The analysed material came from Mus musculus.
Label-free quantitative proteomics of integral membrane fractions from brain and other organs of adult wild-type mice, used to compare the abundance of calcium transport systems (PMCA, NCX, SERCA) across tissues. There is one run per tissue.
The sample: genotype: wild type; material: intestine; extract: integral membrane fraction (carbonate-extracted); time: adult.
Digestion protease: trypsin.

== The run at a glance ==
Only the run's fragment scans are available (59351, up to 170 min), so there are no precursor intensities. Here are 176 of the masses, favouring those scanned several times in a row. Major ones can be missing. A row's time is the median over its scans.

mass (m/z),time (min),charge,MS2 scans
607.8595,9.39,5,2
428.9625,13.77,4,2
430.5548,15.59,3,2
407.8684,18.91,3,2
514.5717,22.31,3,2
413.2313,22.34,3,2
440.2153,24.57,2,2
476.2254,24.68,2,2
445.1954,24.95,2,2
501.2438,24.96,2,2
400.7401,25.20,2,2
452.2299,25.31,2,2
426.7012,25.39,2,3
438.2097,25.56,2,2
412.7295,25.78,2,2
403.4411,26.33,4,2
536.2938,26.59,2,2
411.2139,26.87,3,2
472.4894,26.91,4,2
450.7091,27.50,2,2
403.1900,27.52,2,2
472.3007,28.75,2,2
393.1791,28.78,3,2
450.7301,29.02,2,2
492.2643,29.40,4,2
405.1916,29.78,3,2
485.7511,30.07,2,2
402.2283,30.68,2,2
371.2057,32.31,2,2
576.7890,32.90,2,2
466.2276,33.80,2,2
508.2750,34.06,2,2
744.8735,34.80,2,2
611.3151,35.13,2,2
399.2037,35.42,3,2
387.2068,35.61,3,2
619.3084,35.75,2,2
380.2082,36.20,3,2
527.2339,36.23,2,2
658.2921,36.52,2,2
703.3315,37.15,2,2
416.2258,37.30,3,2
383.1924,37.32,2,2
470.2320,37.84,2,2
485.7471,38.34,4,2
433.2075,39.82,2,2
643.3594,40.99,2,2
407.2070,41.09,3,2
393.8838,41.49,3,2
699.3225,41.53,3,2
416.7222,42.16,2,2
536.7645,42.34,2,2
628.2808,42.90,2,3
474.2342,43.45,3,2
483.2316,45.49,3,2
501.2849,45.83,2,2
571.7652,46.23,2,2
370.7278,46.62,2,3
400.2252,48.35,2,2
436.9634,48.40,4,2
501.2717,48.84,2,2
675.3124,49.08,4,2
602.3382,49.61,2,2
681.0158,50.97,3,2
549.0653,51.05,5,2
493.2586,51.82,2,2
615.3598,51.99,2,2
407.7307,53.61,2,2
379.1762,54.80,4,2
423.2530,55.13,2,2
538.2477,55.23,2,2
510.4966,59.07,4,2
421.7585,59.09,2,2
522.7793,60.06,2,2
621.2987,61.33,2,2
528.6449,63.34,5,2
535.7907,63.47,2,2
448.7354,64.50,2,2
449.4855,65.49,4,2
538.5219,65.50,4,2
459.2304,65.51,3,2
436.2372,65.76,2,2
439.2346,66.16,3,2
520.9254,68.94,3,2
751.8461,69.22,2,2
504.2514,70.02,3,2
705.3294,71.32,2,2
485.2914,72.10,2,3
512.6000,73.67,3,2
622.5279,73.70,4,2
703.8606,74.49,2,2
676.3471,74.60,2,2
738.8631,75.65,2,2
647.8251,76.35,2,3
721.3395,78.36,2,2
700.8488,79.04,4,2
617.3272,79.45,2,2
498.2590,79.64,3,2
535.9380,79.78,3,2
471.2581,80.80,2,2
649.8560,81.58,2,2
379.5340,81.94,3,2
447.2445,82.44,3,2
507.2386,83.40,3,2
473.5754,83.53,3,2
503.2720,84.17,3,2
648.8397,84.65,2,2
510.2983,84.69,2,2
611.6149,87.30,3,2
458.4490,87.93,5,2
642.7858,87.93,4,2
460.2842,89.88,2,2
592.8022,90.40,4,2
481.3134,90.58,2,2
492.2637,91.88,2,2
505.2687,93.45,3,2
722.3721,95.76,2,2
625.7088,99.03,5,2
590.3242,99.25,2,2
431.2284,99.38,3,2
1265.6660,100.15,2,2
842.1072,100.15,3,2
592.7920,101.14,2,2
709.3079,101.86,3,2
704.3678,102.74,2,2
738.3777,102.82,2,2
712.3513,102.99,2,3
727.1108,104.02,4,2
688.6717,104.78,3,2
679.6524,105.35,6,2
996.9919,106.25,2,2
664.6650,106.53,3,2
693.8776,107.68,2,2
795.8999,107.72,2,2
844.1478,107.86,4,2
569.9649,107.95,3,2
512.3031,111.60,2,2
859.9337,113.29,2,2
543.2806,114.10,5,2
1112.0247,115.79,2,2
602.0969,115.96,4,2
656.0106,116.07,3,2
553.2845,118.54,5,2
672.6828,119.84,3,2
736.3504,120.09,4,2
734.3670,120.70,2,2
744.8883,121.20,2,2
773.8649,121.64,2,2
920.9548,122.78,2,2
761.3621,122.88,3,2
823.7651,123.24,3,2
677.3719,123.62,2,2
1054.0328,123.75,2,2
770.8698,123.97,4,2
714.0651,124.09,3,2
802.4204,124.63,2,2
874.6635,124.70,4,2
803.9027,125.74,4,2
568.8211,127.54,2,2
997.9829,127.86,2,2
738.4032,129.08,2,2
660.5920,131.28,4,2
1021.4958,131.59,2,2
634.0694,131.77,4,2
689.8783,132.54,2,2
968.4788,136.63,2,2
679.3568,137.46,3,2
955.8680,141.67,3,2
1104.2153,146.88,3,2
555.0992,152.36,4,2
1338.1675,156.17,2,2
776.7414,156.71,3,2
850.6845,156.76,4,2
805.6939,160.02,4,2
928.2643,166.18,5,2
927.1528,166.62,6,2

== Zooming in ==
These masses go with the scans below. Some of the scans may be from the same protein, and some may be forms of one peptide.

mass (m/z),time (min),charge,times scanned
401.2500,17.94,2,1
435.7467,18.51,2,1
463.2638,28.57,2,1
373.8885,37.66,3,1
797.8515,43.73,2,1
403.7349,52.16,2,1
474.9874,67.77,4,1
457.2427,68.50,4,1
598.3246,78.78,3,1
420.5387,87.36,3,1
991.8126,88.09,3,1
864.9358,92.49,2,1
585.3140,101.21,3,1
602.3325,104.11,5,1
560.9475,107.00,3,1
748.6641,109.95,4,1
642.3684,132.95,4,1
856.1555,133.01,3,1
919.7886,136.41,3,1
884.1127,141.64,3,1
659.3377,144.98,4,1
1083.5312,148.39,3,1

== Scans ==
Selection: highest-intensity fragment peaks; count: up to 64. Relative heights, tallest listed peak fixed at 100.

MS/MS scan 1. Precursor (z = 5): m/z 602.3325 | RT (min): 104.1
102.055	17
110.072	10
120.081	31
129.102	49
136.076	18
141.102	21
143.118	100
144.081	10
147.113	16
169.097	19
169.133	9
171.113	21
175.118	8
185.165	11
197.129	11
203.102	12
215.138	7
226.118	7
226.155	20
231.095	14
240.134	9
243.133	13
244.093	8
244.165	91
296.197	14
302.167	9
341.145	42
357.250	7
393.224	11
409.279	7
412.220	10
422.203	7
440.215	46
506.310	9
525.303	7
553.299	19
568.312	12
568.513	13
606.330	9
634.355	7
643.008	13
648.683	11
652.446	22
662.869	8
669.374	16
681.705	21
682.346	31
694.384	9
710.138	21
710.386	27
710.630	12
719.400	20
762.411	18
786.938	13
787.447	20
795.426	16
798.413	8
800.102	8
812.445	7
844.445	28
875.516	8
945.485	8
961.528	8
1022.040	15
Ions assigned: imm E at 102.055 | imm H at 110.072 | y1-18 at 129.102 | a2 at 143.118 | y1 at 147.113 | b2 at 171.113 | int PAG at 226.118 | y2-18 at 226.155 | int AGD at 244.093 | y2 at 244.165 | int PVV at 296.197 | int PAGD at 341.145 | y3 at 357.250 | int PVVI at 409.279 | int PAGDV at 440.215 | int PAGDVL at 553.299 | y27^5 at 568.312 | y27^5+i at 568.513 | y12^2 at 634.355 | y18^3 at 648.683 | y6 at 652.446 | y13^2 at 662.869 | y19^3 at 681.705 | y20^3 at 719.400 | y21^3 at 762.411 | y22^3 at 800.102 | y16-64^2 at 812.445 | y16^2 at 844.445
Candidate: GLPAGDVLELVQKPHEGPGEM[Oxidation]GKPVVIPK, probability 90%
Protein: Polypeptide N-acetylgalactosaminyltransferase 1 (Galnt1, O08912)

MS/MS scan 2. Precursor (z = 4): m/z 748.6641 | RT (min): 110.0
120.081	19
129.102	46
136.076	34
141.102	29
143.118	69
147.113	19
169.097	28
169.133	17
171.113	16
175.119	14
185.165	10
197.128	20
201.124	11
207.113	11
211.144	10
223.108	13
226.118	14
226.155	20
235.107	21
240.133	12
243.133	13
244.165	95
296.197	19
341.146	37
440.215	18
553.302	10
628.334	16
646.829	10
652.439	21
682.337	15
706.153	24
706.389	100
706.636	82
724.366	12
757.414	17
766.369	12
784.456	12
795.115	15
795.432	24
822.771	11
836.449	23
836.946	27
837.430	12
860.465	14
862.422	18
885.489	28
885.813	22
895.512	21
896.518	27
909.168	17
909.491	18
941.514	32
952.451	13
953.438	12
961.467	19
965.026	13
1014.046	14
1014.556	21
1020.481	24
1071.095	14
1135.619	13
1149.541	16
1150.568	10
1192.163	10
Relative to scan 1, the neutral mass is about 16.00 Da lighter. Recurring here: that scan's b2, y1, y2 and y6. Moved by the same mass, divided by the ion's charge: scan 1's y16^2 to 836.449.
Ions assigned: y1-18 at 129.102 | a2 at 143.118 | y1 at 147.113 | b2 at 171.113 | y2-18 at 226.155 | y2 at 244.165 | y6 at 652.439 | y16^2 at 836.449 | y16^2+i at 836.946
Candidate: GLPAGDVLELVQKPHEGPGEMGKPVVIPK, probability 60% or none of these, probability 40%
Protein: Polypeptide N-acetylgalactosaminyltransferase 1 (Galnt1, O08912), if the peptide is right

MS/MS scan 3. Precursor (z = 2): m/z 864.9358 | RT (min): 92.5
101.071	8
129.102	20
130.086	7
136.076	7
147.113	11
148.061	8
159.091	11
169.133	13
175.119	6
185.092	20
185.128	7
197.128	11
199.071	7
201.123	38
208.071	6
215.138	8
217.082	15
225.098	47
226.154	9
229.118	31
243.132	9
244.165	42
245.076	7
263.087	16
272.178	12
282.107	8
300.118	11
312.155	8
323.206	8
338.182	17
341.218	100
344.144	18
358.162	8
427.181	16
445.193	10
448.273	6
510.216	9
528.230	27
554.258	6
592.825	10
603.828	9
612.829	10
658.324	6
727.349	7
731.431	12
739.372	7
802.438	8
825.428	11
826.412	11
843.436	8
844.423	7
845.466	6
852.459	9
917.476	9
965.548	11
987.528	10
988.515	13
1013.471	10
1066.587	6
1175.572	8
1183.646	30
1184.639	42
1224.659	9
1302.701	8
Ions assigned: y1 at 148.061 | b2 at 225.098 | y2-18 at 245.076 | y2 at 263.087 | b3 at 338.182 | b5 at 554.258 | b12-18^2 at 603.828 | b12^2 at 612.829 | b7 at 739.372 | b8 at 852.459 | b9 at 965.548 | b10 at 1066.587 | b12 at 1224.659
Candidate: SHLTDKGILTSALEDE, probability 99%
Protein: Phosphatidate cytidylyltransferase 2 (Cds2, Q99L43)

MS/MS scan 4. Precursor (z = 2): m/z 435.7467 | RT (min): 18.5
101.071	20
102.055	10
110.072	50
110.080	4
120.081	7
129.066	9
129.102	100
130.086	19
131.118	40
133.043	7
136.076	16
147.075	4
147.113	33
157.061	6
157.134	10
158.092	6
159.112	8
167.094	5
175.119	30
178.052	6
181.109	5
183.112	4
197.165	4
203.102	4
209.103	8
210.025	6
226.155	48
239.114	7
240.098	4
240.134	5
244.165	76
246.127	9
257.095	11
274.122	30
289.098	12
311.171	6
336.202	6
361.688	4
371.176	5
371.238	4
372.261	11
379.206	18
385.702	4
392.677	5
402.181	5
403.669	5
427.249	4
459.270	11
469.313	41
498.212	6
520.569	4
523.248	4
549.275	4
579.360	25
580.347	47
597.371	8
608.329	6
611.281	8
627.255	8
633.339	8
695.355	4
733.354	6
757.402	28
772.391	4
Ions assigned: imm Q at 101.071 | y1-18 at 129.102 | y1-17 at 130.086 | imm C(cam) at 133.043 | y1 at 147.113 | y2-18 at 226.155 | y2 at 244.165 | a2 at 246.127 | b2 at 274.122 | y3 at 372.261 | y6^2 at 379.206 | b3 at 402.181 | y4 at 469.313 | y5-17 at 580.347 | y5 at 597.371 | y6 at 757.402
Candidate: LC[Carbamidomethyl]QPKPK, probability 99%
Protein: Large ribosomal subunit protein eL29 (Rpl29, P47915)

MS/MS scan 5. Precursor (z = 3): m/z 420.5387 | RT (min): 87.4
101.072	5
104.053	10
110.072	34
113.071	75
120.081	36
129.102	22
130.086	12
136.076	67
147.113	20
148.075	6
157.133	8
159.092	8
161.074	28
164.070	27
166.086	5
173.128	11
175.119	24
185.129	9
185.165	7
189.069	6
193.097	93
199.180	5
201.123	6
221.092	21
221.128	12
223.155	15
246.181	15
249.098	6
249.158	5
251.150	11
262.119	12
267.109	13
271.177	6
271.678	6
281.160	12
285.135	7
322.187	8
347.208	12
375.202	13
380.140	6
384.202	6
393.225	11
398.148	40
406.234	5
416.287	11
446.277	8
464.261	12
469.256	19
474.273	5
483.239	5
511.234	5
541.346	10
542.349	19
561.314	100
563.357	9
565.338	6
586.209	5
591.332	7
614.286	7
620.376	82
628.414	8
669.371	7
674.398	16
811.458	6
Ions assigned: imm M at 104.053 | imm H at 110.072 | imm F at 120.081 | a2 at 161.074 | y1 at 175.119 | b2 at 189.069 | y5^2 at 281.160 | y2 at 322.187 | int MEH-18 at 380.140 | y3 at 393.225 | int MEH at 398.148 | y7^2 at 406.234 | y4 at 464.261 | int MEHI at 511.234 | y5 at 561.314 | b5 at 586.209 | y6 at 674.398 | y7 at 811.458
Candidate: GMMEHIPAAFR, probability 99%
Protein: Probable N-acetyltransferase family 8 member 5 (Nat8f5, Q9QXS8)

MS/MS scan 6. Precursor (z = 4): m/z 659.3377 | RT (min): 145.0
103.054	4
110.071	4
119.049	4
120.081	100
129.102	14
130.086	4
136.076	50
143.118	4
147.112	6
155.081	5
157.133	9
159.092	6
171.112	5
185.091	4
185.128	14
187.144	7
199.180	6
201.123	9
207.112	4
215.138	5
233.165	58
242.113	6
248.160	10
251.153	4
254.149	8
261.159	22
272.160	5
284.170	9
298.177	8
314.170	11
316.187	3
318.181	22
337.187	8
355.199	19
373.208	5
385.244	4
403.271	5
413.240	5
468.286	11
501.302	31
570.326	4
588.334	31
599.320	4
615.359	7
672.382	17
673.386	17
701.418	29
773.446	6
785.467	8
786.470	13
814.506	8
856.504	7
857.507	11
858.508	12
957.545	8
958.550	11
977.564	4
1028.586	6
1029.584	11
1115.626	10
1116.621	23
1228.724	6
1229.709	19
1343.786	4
Ions assigned: imm F at 120.081 | y1-18 at 129.102 | y1-17 at 130.086 | imm Y at 136.076 | y1 at 147.112 | int PG at 155.081 | a2 at 157.133 | imm W at 159.092 | int SP at 185.091 | b2 at 185.128 | int IS at 201.123 | int SPG at 242.113 | y2 at 248.160 | y5^2 at 251.153 | int PGV at 254.149 | int ISP at 298.177 | b3 at 314.170 | int ISPG at 355.199 | a4 at 385.244 | b4 at 413.240 | y5 at 501.302 | y6-18 at 570.326 | y6 at 588.334 | b5 at 599.320 | y7 at 701.418 | y8 at 814.506 | y9 at 977.564
Candidate: LAEVWMDEFKNFFYIISPGVTK, probability 99%
Protein: Polypeptide N-acetylgalactosaminyltransferase 1 (Galnt1, O08912)
Another precursor seems to contribute: LFGLTTILSATALGFLAHK/3 at m/z 658.72, with b2 at 261.159 | y2 at 284.170 | b3 at 318.181 | y5 at 615.359 | y6 at 672.382 | y7 at 785.467 | y8 at 856.504 | y9 at 957.545 | y10 at 1028.586 | y11 at 1115.626

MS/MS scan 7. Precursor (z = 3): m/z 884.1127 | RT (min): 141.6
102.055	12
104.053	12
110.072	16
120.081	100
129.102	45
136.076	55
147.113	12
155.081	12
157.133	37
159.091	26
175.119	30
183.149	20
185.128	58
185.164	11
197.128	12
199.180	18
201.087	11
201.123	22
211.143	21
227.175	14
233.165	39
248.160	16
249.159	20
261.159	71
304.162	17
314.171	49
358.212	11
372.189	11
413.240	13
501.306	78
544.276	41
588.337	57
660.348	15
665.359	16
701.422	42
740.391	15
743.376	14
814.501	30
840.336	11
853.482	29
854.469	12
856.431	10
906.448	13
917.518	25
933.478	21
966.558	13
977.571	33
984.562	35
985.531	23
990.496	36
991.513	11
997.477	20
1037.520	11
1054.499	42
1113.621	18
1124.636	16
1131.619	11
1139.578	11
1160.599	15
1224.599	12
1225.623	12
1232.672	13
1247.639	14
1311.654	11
Relative to scan 6, this peptide measures about 15.99 Da heavier. The peaks in common include that scan's b4, y1, y2, y5, y6, y7, y8 and y9.
Ions assigned: imm E at 102.055 | imm M at 104.053 | imm F at 120.081 | y1-18 at 129.102 | imm Y at 136.076 | y1 at 147.113 | int PG at 155.081 | a2 at 157.133 | imm W at 159.091 | b2 at 185.128 | int II-28 at 199.180 | int AE at 201.087 | int IS at 201.123 | int II at 227.175 | y2 at 248.160 | b3 at 314.171 | b4 at 413.240 | y5 at 501.306 | y6 at 588.337 | y7 at 701.422 | y8 at 814.501 | y9 at 977.571 | y10 at 1124.636 | y20-18^2 at 1224.599
Candidate: LAEVWM[Oxidation]DEFKNFFYIISPGVTK, probability 99%
Protein: Polypeptide N-acetylgalactosaminyltransferase 1 (Galnt1, O08912)

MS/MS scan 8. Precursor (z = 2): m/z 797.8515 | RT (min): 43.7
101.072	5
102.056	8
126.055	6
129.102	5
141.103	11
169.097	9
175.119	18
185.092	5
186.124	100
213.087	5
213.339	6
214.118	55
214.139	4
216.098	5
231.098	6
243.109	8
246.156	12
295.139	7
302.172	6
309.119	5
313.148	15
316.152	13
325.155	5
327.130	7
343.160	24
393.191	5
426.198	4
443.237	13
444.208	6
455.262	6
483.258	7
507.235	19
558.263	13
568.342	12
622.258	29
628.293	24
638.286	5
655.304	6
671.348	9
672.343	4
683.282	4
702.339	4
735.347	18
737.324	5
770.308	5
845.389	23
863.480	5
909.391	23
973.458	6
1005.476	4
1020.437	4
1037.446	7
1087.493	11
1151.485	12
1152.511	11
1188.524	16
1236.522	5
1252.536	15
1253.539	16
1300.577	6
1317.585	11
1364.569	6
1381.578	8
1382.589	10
Ions assigned: imm Q at 101.072 | imm E at 102.056 | y1 at 175.119 | a2 at 186.124 | int ET-18 at 213.087 | b2 at 214.118 | int TN at 216.098 | int ET at 231.098 | int NQ at 243.109 | y2 at 246.156 | b3 at 343.160 | y3 at 393.191 | b4-18 at 426.198 | y4-64 at 443.237 | b4 at 444.208 | y4 at 507.235 | y5-64 at 558.263 | y5 at 622.258 | y6-64 at 671.348 | y6 at 735.347 | y7-64 at 845.389 | y7 at 909.391 | y8 at 1037.446 | y9-64 at 1087.493 | y9 at 1151.485 | y10 at 1252.536 | y10+i at 1253.539 | y11-64 at 1317.585 | y11-17 at 1364.569 | y11 at 1381.578 | y11+i at 1382.589
Candidate: NVETNQC[Propionamide]LDNM[Oxidation]AR, probability 90%
Protein: Polypeptide N-acetylgalactosaminyltransferase 1 (Galnt1, O08912)

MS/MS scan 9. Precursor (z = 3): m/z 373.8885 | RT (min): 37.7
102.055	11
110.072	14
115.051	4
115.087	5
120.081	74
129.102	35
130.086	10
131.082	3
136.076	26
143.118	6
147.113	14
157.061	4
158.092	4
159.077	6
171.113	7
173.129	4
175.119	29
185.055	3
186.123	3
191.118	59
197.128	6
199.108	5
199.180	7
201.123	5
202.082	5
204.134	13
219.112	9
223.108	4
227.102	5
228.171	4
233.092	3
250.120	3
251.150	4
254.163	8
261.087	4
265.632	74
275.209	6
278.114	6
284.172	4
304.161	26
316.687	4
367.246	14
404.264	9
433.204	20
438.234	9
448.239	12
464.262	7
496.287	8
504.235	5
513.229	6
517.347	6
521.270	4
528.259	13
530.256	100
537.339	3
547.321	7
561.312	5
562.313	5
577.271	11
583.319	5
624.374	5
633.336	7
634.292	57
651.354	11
Ions assigned: imm E at 102.055 | y1-18 at 129.102 | y1-17 at 130.086 | imm Y at 136.076 | y1 at 147.113 | b3-18^2 at 175.119 | b2 at 254.163 | y2 at 275.209 | b3 at 367.246 | b4 at 496.287 | y4 at 537.339 | b5 at 583.319 | y5 at 624.374
Candidate: RPLESYVKK, probability 90%
Protein: Polypeptide N-acetylgalactosaminyltransferase 1 (Galnt1, O08912)

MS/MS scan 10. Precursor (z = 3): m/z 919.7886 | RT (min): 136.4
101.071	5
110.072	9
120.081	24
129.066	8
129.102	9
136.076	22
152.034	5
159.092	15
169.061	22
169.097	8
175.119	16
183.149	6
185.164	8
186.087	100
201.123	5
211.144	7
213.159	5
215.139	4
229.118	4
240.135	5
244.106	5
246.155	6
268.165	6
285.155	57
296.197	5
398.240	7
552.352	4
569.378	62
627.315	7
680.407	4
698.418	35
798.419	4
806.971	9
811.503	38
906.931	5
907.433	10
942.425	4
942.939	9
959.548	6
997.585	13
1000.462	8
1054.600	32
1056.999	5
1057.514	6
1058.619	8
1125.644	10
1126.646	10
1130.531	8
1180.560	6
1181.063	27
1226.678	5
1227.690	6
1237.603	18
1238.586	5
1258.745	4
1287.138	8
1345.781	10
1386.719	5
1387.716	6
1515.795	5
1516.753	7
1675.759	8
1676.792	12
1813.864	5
Ions assigned: imm Q at 101.071 | imm H at 110.072 | imm F at 120.081 | int AG at 129.066 | imm W at 159.092 | b2-17 at 169.061 | y1 at 175.119 | int PL-28 at 183.149 | int VI-28 at 185.164 | b2 at 186.087 | int LD-28 at 201.123 | int PL at 211.144 | int VI at 213.159 | int IT at 215.139 | int LD at 229.118 | int GW at 244.106 | y2 at 246.155 | b3 at 285.155 | b4 at 398.240 | y5-17 at 552.352 | y5 at 569.378 | y6-18 at 680.407 | y6 at 698.418 | y7 at 811.503 | y15^2 at 906.931 | y15^2+i at 907.433 | y8 at 997.585 | y9 at 1054.600 | y10 at 1125.644 | y10+i at 1126.646 | y20^2 at 1180.560 | y11 at 1226.678 | y11+i at 1227.690 | y12 at 1386.719 | y12+i at 1387.716
Candidate: GQVITFLDAHC[Carbamidomethyl]EC[Carbamidomethyl]TAGWLEPLLAR, probability 99%
Protein: Polypeptide N-acetylgalactosaminyltransferase 1 (Galnt1, O08912)

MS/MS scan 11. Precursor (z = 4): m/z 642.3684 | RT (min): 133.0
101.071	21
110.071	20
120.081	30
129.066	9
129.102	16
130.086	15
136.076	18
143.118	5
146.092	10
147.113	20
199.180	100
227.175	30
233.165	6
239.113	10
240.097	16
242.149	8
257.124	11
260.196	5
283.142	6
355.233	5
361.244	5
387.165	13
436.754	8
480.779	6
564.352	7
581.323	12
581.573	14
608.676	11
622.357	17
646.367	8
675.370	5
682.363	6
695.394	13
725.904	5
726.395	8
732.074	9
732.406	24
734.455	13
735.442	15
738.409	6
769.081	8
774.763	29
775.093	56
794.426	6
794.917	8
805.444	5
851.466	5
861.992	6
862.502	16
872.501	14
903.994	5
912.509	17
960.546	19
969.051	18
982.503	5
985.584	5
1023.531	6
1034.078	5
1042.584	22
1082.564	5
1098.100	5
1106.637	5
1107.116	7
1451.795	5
Ions assigned: imm Q at 101.071 | imm H at 110.071 | imm F at 120.081 | y1-18 at 129.102 | y1-17 at 130.086 | y1 at 147.113 | a2 at 199.180 | b2 at 227.175 | int IQ at 242.149 | int QQ at 257.124 | y2 at 260.196 | b3 at 355.233 | y3 at 361.244 | y7^2 at 436.754 | y15^3 at 608.676 | y5 at 622.357 | y16^3 at 646.367 | y17^3 at 695.394 | y6 at 735.442 | y13^2 at 805.444 | y14^2 at 861.992 | y7 at 872.501 | y15-17^2 at 903.994 | y15^2 at 912.509 | y16-17^2 at 960.546 | y16^2 at 969.051 | y8 at 985.584 | y17-17^2 at 1034.078 | y17^2 at 1042.584 | y18-17^2 at 1098.100
Candidate: LIQQFLTLRPDQQLHIFNTLK, probability 99%
Protein: Phosphatidate cytidylyltransferase 2 (Cds2, Q99L43)

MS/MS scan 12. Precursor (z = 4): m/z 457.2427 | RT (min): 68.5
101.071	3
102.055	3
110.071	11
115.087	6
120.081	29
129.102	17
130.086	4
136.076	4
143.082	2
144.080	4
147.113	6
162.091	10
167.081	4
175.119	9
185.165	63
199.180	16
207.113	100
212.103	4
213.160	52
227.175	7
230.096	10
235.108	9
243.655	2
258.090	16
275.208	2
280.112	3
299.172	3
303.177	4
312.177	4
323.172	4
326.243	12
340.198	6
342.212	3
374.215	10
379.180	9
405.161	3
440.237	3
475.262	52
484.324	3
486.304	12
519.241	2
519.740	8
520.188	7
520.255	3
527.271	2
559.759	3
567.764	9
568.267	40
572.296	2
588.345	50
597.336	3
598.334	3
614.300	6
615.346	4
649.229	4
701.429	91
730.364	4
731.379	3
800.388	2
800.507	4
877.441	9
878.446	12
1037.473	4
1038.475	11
Ions assigned: imm Q at 101.071 | imm H at 110.071 | b2-18^2 at 120.081 | y1 at 175.119 | y2 at 312.177 | y3 at 440.237 | y4 at 527.271 | y5 at 614.300
Candidate: KQMQLFHLSVSSQHR, probability 90%
Protein: Probable N-acetyltransferase family 8 member 5 (Nat8f5, Q9QXS8)
Another precursor seems to contribute: SFPC[Carbamidomethyl]FDEPNKK/3 at m/z 456.88, with y1 at 147.113 | b2 at 235.108 | y2 at 275.208 | y4 at 486.304 | y5 at 615.346 | y7 at 877.441 | y8 at 1037.473

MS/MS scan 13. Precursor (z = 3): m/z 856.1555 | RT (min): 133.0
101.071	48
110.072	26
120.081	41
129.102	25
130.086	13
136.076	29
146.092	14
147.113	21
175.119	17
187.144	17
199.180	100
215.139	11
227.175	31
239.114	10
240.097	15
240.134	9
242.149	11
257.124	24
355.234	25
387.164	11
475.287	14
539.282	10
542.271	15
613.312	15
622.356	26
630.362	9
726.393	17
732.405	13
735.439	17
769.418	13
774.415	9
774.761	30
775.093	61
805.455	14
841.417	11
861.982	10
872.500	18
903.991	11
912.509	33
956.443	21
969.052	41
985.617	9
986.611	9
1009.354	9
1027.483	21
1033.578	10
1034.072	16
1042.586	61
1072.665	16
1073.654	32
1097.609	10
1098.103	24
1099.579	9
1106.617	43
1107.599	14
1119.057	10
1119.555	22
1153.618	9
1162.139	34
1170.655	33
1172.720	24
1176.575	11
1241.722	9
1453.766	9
The same neutral mass as scan 11, in a different charge state and at about the same time. Shared peaks include scan 11's y1, y5, y6, y7, y14^2, y15^2, y16^2 and y17^2.
Ions assigned: imm Q at 101.071 | imm H at 110.072 | imm F at 120.081 | y1-18 at 129.102 | y1-17 at 130.086 | y1 at 147.113 | int LT-28 at 187.144 | a2 at 199.180 | int LT at 215.139 | b2 at 227.175 | int IQ at 242.149 | int QQ at 257.124 | b3 at 355.234 | y4 at 475.287 | y5 at 622.356 | b5 at 630.362 | y6 at 735.439 | y14^2 at 861.982 | y7 at 872.500 | y15-17^2 at 903.991 | y15^2 at 912.509 | y16^2 at 969.052 | y17-18^2 at 1033.578 | y17-17^2 at 1034.072 | y17^2 at 1042.586 | y18-18^2 at 1097.609 | y18-17^2 at 1098.103 | y18^2 at 1106.617 | y19-17^2 at 1162.139 | y19^2 at 1170.655
Candidate: LIQQFLTLRPDQQLHIFNTLK, probability 99%
Protein: Phosphatidate cytidylyltransferase 2 (Cds2, Q99L43)

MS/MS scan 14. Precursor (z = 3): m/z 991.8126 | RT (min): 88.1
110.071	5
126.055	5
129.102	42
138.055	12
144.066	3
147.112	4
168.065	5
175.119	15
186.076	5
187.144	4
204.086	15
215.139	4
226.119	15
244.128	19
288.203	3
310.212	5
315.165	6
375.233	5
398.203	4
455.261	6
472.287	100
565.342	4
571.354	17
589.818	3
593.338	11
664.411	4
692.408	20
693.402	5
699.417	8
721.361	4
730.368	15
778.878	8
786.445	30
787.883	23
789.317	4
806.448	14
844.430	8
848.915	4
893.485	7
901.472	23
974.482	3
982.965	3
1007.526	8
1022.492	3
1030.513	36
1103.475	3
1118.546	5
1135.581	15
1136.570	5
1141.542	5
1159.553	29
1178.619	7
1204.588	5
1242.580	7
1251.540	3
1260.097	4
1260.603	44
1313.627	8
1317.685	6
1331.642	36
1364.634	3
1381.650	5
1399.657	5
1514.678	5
Ions assigned: imm H at 110.071 | y1 at 175.119 | a2 at 187.144 | b2 at 215.139 | int DK at 244.128 | y2 at 288.203 | b3-18 at 310.212 | int DKA at 315.165 | y3 at 375.233 | y4-17 at 455.261 | y4 at 472.287 | a5 at 565.342 | y5 at 571.354 | b5 at 593.338 | a6 at 664.411 | b6 at 692.408 | y6 at 699.417 | y13-18^2 at 721.361 | y13^2 at 730.368 | y14-18^2 at 778.878 | y7 at 786.445 | y14^2 at 787.883 | b7 at 806.448 | y15^2 at 844.430 | b8 at 893.485 | y8 at 901.472 | b9 at 1007.526 | y9 at 1030.513 | b10-17 at 1118.546 | b10 at 1135.581 | y10-18 at 1141.542 | y10 at 1159.553 | y11-18 at 1242.580 | y11 at 1260.603 | y12-18 at 1313.627 | y12 at 1331.642 | b12-18 at 1381.650 | b12 at 1399.657 | b13 at 1514.678
Candidate: LTLQHVNSNQC[Trioxidation]LDKATEEDSQVPSIR, probability 90%
Protein: Polypeptide N-acetylgalactosaminyltransferase 1 (Galnt1, O08912)

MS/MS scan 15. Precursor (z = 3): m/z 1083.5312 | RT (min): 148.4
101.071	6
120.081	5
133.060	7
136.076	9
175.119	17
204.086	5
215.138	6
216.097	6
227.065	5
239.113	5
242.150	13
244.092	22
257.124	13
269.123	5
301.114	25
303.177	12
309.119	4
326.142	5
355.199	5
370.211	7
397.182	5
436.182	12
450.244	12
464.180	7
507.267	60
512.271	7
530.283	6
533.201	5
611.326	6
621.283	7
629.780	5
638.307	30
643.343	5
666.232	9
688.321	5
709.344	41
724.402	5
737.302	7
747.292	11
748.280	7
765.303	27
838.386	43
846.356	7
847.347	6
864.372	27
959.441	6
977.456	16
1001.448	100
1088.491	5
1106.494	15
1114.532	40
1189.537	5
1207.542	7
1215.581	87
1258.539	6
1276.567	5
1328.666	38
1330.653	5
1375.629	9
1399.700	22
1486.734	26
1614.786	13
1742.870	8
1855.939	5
Ions assigned: imm Q at 101.071 | imm F at 120.081 | imm Y at 136.076 | y1 at 175.119 | int IT at 215.138 | a2 at 216.097 | b2-17 at 227.065 | int IQ at 242.150 | b2 at 244.092 | int QQ at 257.124 | b3 at 301.114 | y2 at 303.177 | a4 at 436.182 | y3 at 450.244 | b4 at 464.180 | y4 at 507.267 | b5-18 at 533.201 | y5-17 at 621.283 | y5 at 638.307 | b6 at 666.232 | y6 at 709.344 | b7-18 at 747.292 | b7-17 at 748.280 | b7 at 765.303 | y7 at 838.386 | b8-18 at 846.356 | b8-17 at 847.347 | b8 at 864.372 | b9-18 at 959.441 | b9 at 977.456 | y8 at 1001.448 | b10-18 at 1088.491 | b10 at 1106.494 | y9 at 1114.532 | b11-18 at 1189.537 | b11 at 1207.542 | y10 at 1215.581 | b12-18 at 1276.567 | y11 at 1328.666 | b13-18 at 1375.629 | y12 at 1399.700 | y13 at 1486.734 | y14 at 1614.786 | y16 at 1855.939
Candidate: DQGYSDVVLETSVIQQSAITLYEAMGFQR, probability 99%
Protein: Probable N-acetyltransferase family 8 member 5 (Nat8f5, Q9QXS8)

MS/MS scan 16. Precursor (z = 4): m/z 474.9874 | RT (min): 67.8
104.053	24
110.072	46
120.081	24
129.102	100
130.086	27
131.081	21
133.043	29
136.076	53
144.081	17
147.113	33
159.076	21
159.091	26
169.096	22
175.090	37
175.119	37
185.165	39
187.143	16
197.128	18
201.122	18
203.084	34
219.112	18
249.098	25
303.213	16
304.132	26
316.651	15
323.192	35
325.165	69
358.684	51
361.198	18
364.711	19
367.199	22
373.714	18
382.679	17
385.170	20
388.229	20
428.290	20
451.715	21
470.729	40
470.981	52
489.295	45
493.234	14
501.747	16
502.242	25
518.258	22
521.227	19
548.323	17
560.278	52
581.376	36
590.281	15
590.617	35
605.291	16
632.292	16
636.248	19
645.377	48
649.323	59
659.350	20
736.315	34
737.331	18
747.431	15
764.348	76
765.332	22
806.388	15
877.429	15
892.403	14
Ions assigned: no assignments
Candidate: no confident match

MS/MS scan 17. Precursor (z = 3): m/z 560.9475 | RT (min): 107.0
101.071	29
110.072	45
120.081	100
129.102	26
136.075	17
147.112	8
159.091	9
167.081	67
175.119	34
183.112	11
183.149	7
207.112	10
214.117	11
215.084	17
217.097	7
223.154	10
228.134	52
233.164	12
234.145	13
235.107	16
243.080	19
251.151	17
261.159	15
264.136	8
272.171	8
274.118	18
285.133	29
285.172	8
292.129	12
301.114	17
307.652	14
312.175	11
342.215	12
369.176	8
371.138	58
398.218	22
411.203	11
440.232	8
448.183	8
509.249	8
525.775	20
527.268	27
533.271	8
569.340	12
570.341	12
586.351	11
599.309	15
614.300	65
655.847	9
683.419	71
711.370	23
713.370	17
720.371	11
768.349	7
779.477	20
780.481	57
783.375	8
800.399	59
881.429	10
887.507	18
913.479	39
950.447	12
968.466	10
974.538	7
Against scan 12, this peptide measures about 145.12 Da lighter. Shared peaks include scan 12's y1, y2, y3, y4 and y5.
Ions assigned: imm Q at 101.071 | imm H at 110.072 | imm F at 120.081 | y1 at 175.119 | a2 at 215.084 | int HL-28 at 223.154 | int LF-28 at 233.164 | b2 at 243.080 | int HL at 251.151 | int LF at 261.159 | y4^2 at 264.136 | int FH at 285.133 | y5^2 at 307.652 | y2 at 312.175 | b3 at 371.138 | int LFH at 398.218 | y3 at 440.232 | y9^2 at 525.775 | y4 at 527.268 | y10^2 at 599.309 | y5 at 614.300 | y11^2 at 655.847 | y12-17^2 at 711.370 | y6 at 713.370 | b6 at 768.349 | y7-17 at 783.375 | y7 at 800.399 | b7 at 881.429 | y8 at 913.479 | b8-18 at 950.447 | b8 at 968.466
Candidate: [Gln->pyro-Glu]-QMQLFHLSVSSQHR, probability 99%
Protein: Probable N-acetyltransferase family 8 member 5 (Nat8f5, Q9QXS8)

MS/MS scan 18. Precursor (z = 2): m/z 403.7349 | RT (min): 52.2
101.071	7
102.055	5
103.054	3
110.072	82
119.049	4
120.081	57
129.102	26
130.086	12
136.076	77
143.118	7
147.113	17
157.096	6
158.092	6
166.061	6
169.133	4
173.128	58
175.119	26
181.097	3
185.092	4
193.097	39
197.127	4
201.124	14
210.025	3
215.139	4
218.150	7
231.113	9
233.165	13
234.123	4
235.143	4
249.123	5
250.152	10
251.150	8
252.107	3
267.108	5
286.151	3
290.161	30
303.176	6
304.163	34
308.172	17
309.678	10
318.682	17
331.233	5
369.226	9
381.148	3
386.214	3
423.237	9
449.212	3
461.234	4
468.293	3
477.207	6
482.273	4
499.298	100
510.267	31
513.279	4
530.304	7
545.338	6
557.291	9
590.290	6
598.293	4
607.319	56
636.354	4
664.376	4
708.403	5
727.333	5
Ions assigned: imm H at 110.072 | y1-17 at 158.092 | y1 at 175.119 | y5^2 at 250.152 | b2 at 251.150 | b3-18 at 290.161 | b3 at 308.172 | y4 at 386.214 | y5-17 at 482.273 | y5 at 499.298
Candidate: LHGLGGPR, probability 30% or none of these, probability 70%
Protein: Pro-neuregulin-1, membrane-bound isoform (Nrg1, Q6DR98), if the peptide is right

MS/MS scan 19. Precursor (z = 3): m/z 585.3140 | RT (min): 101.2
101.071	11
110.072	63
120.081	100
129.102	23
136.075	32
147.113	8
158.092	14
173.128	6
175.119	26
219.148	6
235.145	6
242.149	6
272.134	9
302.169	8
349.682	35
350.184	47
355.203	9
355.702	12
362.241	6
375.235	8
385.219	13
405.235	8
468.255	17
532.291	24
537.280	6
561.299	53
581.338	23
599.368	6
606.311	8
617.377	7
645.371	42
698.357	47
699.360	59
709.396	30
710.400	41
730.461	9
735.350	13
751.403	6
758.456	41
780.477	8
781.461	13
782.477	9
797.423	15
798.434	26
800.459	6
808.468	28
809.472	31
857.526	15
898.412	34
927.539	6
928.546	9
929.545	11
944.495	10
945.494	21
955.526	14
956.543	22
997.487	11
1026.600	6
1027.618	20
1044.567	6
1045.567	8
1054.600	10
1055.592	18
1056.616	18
Ions assigned: no assignments
Candidate: no confident match

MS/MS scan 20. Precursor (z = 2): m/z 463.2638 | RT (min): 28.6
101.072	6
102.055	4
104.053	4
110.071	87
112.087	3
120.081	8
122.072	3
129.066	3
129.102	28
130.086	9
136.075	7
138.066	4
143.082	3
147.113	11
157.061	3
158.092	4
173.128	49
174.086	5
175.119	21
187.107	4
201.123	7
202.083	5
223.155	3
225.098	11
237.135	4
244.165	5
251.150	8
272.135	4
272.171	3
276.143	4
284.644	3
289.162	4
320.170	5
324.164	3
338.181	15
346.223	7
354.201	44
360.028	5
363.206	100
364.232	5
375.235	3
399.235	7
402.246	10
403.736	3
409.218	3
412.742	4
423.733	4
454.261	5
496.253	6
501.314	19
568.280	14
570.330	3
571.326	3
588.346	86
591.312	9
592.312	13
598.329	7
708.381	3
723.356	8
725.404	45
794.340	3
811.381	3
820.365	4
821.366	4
Ions assigned: imm H at 110.071 | imm R-17 at 112.087 | y1-17 at 158.092 | a2 at 173.128 | y1 at 175.119 | int SV at 187.107 | b2 at 201.123 | int HS at 225.098 | int VH at 237.135 | y2-17 at 272.135 | y2 at 289.162 | b3-18 at 320.170 | int VHS at 324.164 | b3 at 338.181 | y6-18^2 at 354.201 | y6^2 at 363.206 | y3 at 402.246 | y7-18^2 at 403.736 | y7^2 at 412.742 | precursor-18^2 at 454.261 | y4 at 501.314 | y5-18 at 570.330 | y5 at 588.346 | y6-17 at 708.381 | y6 at 725.404
Candidate: TVHSVINR, probability 75% or TVHSVLNR, probability 25%
Protein: Polypeptide N-acetylgalactosaminyltransferase 1 (Galnt1, O08912) (or a close relative)

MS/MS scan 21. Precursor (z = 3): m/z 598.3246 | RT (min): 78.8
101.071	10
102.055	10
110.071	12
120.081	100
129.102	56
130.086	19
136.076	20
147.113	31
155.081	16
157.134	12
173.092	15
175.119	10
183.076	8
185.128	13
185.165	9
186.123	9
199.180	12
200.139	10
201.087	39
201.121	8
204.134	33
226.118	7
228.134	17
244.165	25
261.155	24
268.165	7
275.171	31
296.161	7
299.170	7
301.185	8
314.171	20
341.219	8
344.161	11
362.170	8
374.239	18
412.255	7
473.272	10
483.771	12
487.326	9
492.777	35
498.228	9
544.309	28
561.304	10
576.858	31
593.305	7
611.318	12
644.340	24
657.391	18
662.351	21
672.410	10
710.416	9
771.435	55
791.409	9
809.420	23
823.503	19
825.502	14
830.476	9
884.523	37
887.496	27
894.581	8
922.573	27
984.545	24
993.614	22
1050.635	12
Ions assigned: imm Q at 101.071 | imm F at 120.081 | y1-18 at 129.102 | y1-17 at 130.086 | imm Y at 136.076 | y1 at 147.113 | b2 at 200.139 | y4^2 at 244.165 | y2 at 261.155 | int GQI at 299.170 | b3 at 301.185 | int IIN at 341.219 | int TPY-18 at 344.161 | int TPY at 362.170 | y3 at 374.239 | int GQII at 412.255 | y10-18^2 at 483.771 | y4 at 487.326 | y10^2 at 492.777 | int PGGTGQ at 498.228 | b5 at 561.304 | b6-18 at 644.340 | b6 at 662.351 | y6 at 672.410 | b7-18 at 791.409 | b7 at 809.420 | y8 at 830.476 | y9 at 887.496 | y10 at 984.545
Candidate: KATPYTFPGGTGQIINK, probability 99%
Protein: Polypeptide N-acetylgalactosaminyltransferase 1 (Galnt1, O08912)
Another precursor seems to contribute: TPIRLELVAGK/2 at m/z 598.87, with y2 at 204.134 | y3 at 275.171 | b6 at 710.416 | b7 at 823.503 | b8 at 922.573 | b9 at 993.614 | b10 at 1050.635

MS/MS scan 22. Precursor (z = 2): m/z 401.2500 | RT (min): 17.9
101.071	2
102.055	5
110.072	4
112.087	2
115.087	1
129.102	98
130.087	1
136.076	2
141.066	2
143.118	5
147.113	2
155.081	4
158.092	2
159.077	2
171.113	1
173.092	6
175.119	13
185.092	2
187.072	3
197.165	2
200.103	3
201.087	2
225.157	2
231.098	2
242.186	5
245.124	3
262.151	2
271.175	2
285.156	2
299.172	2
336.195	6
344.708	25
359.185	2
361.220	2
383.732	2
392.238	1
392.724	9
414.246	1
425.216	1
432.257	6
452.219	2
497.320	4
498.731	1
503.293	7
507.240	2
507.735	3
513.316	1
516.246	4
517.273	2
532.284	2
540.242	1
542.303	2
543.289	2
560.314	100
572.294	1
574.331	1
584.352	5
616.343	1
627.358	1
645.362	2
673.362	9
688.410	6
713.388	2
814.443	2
Ions assigned: imm R-17 at 112.087 | int AV-28 at 143.118 | y1-17 at 158.092 | int AV at 171.113 | y1 at 175.119 | int GAA at 200.103 | b2-17 at 225.157 | b2 at 242.186 | y2-17 at 245.124 | y2 at 262.151 | int GAAV at 299.172 | y7-17^2 at 336.195 | y7^2 at 344.708 | y3 at 361.220 | y4-18 at 414.246 | y4 at 432.257 | y5 at 503.293 | y6-18 at 542.303 | y6-17 at 543.289 | y6 at 560.314 | y7 at 688.410
Candidate: LKGAAVSR, probability 99%
Protein: Polypeptide N-acetylgalactosaminyltransferase 1 (Galnt1, O08912)

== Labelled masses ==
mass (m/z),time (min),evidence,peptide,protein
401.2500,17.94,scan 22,LKGAAVSR,Galnt1
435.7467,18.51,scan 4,LC[Carbamidomethyl]QPKPK,Rpl29
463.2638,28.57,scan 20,TVHSVINR (I or L uncertain),Galnt1 (or a close relative)
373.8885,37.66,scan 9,RPLESYVKK,Galnt1
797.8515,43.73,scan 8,NVETNQC[Propionamide]LDNM[Oxidation]AR,Galnt1
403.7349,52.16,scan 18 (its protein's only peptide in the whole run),LHGLGGPR (only a guess),"Nrg1, if the peptide is right (rests on one peptide)"
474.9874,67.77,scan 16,unknown,-
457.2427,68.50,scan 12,KQMQLFHLSVSSQHR,Nat8f5
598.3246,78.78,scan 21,KATPYTFPGGTGQIINK,Galnt1
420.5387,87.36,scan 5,GMMEHIPAAFR,Nat8f5
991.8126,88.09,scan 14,LTLQHVNSNQC[Trioxidation]LDKATEEDSQVPSIR,Galnt1
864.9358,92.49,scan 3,SHLTDKGILTSALEDE,Cds2
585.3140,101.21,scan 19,unknown,-
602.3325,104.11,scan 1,GLPAGDVLELVQKPHEGPGEM[Oxidation]GKPVVIPK,Galnt1
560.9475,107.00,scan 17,[Gln->pyro-Glu]-QMQLFHLSVSSQHR,Nat8f5
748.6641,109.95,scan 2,GLPAGDVLELVQKPHEGPGEMGKPVVIPK (uncertain),"Galnt1, if the peptide is right"
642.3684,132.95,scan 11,LIQQFLTLRPDQQLHIFNTLK,Cds2
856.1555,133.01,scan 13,LIQQFLTLRPDQQLHIFNTLK,Cds2
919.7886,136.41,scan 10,GQVITFLDAHC[Carbamidomethyl]EC[Carbamidomethyl]TAGWLEPLLAR,Galnt1
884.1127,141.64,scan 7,LAEVWM[Oxidation]DEFKNFFYIISPGVTK,Galnt1
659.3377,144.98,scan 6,LAEVWMDEFKNFFYIISPGVTK,Galnt1
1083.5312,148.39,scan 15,DQGYSDVVLETSVIQQSAITLYEAMGFQR,Nat8f5

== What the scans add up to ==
- Scans 1, 6, 7, 8, 9, 10, 14, 20, 21 and 22: 9 peptides of Polypeptide N-acetylgalactosaminyltransferase 1 (Galnt1, O08912). These scans cover residues 41-69, 135-142, 165-173, 194-225, 348-364, 369-390, 436-448 and 513-538 of its 559 residues. 1 of the peptides could also come from a close relative. Scan 2 may belong here too.
- Scans 3, 11 and 13: 2 peptides of Phosphatidate cytidylyltransferase 2 (Cds2, Q99L43). These scans cover residues 408-444 of its 444 residues.
- Scans 5, 12, 15 and 17: 4 peptides of Probable N-acetyltransferase family 8 member 5 (Nat8f5, Q9QXS8). These scans cover residues 24-34, 134-148 and 166-194 of its 227 residues.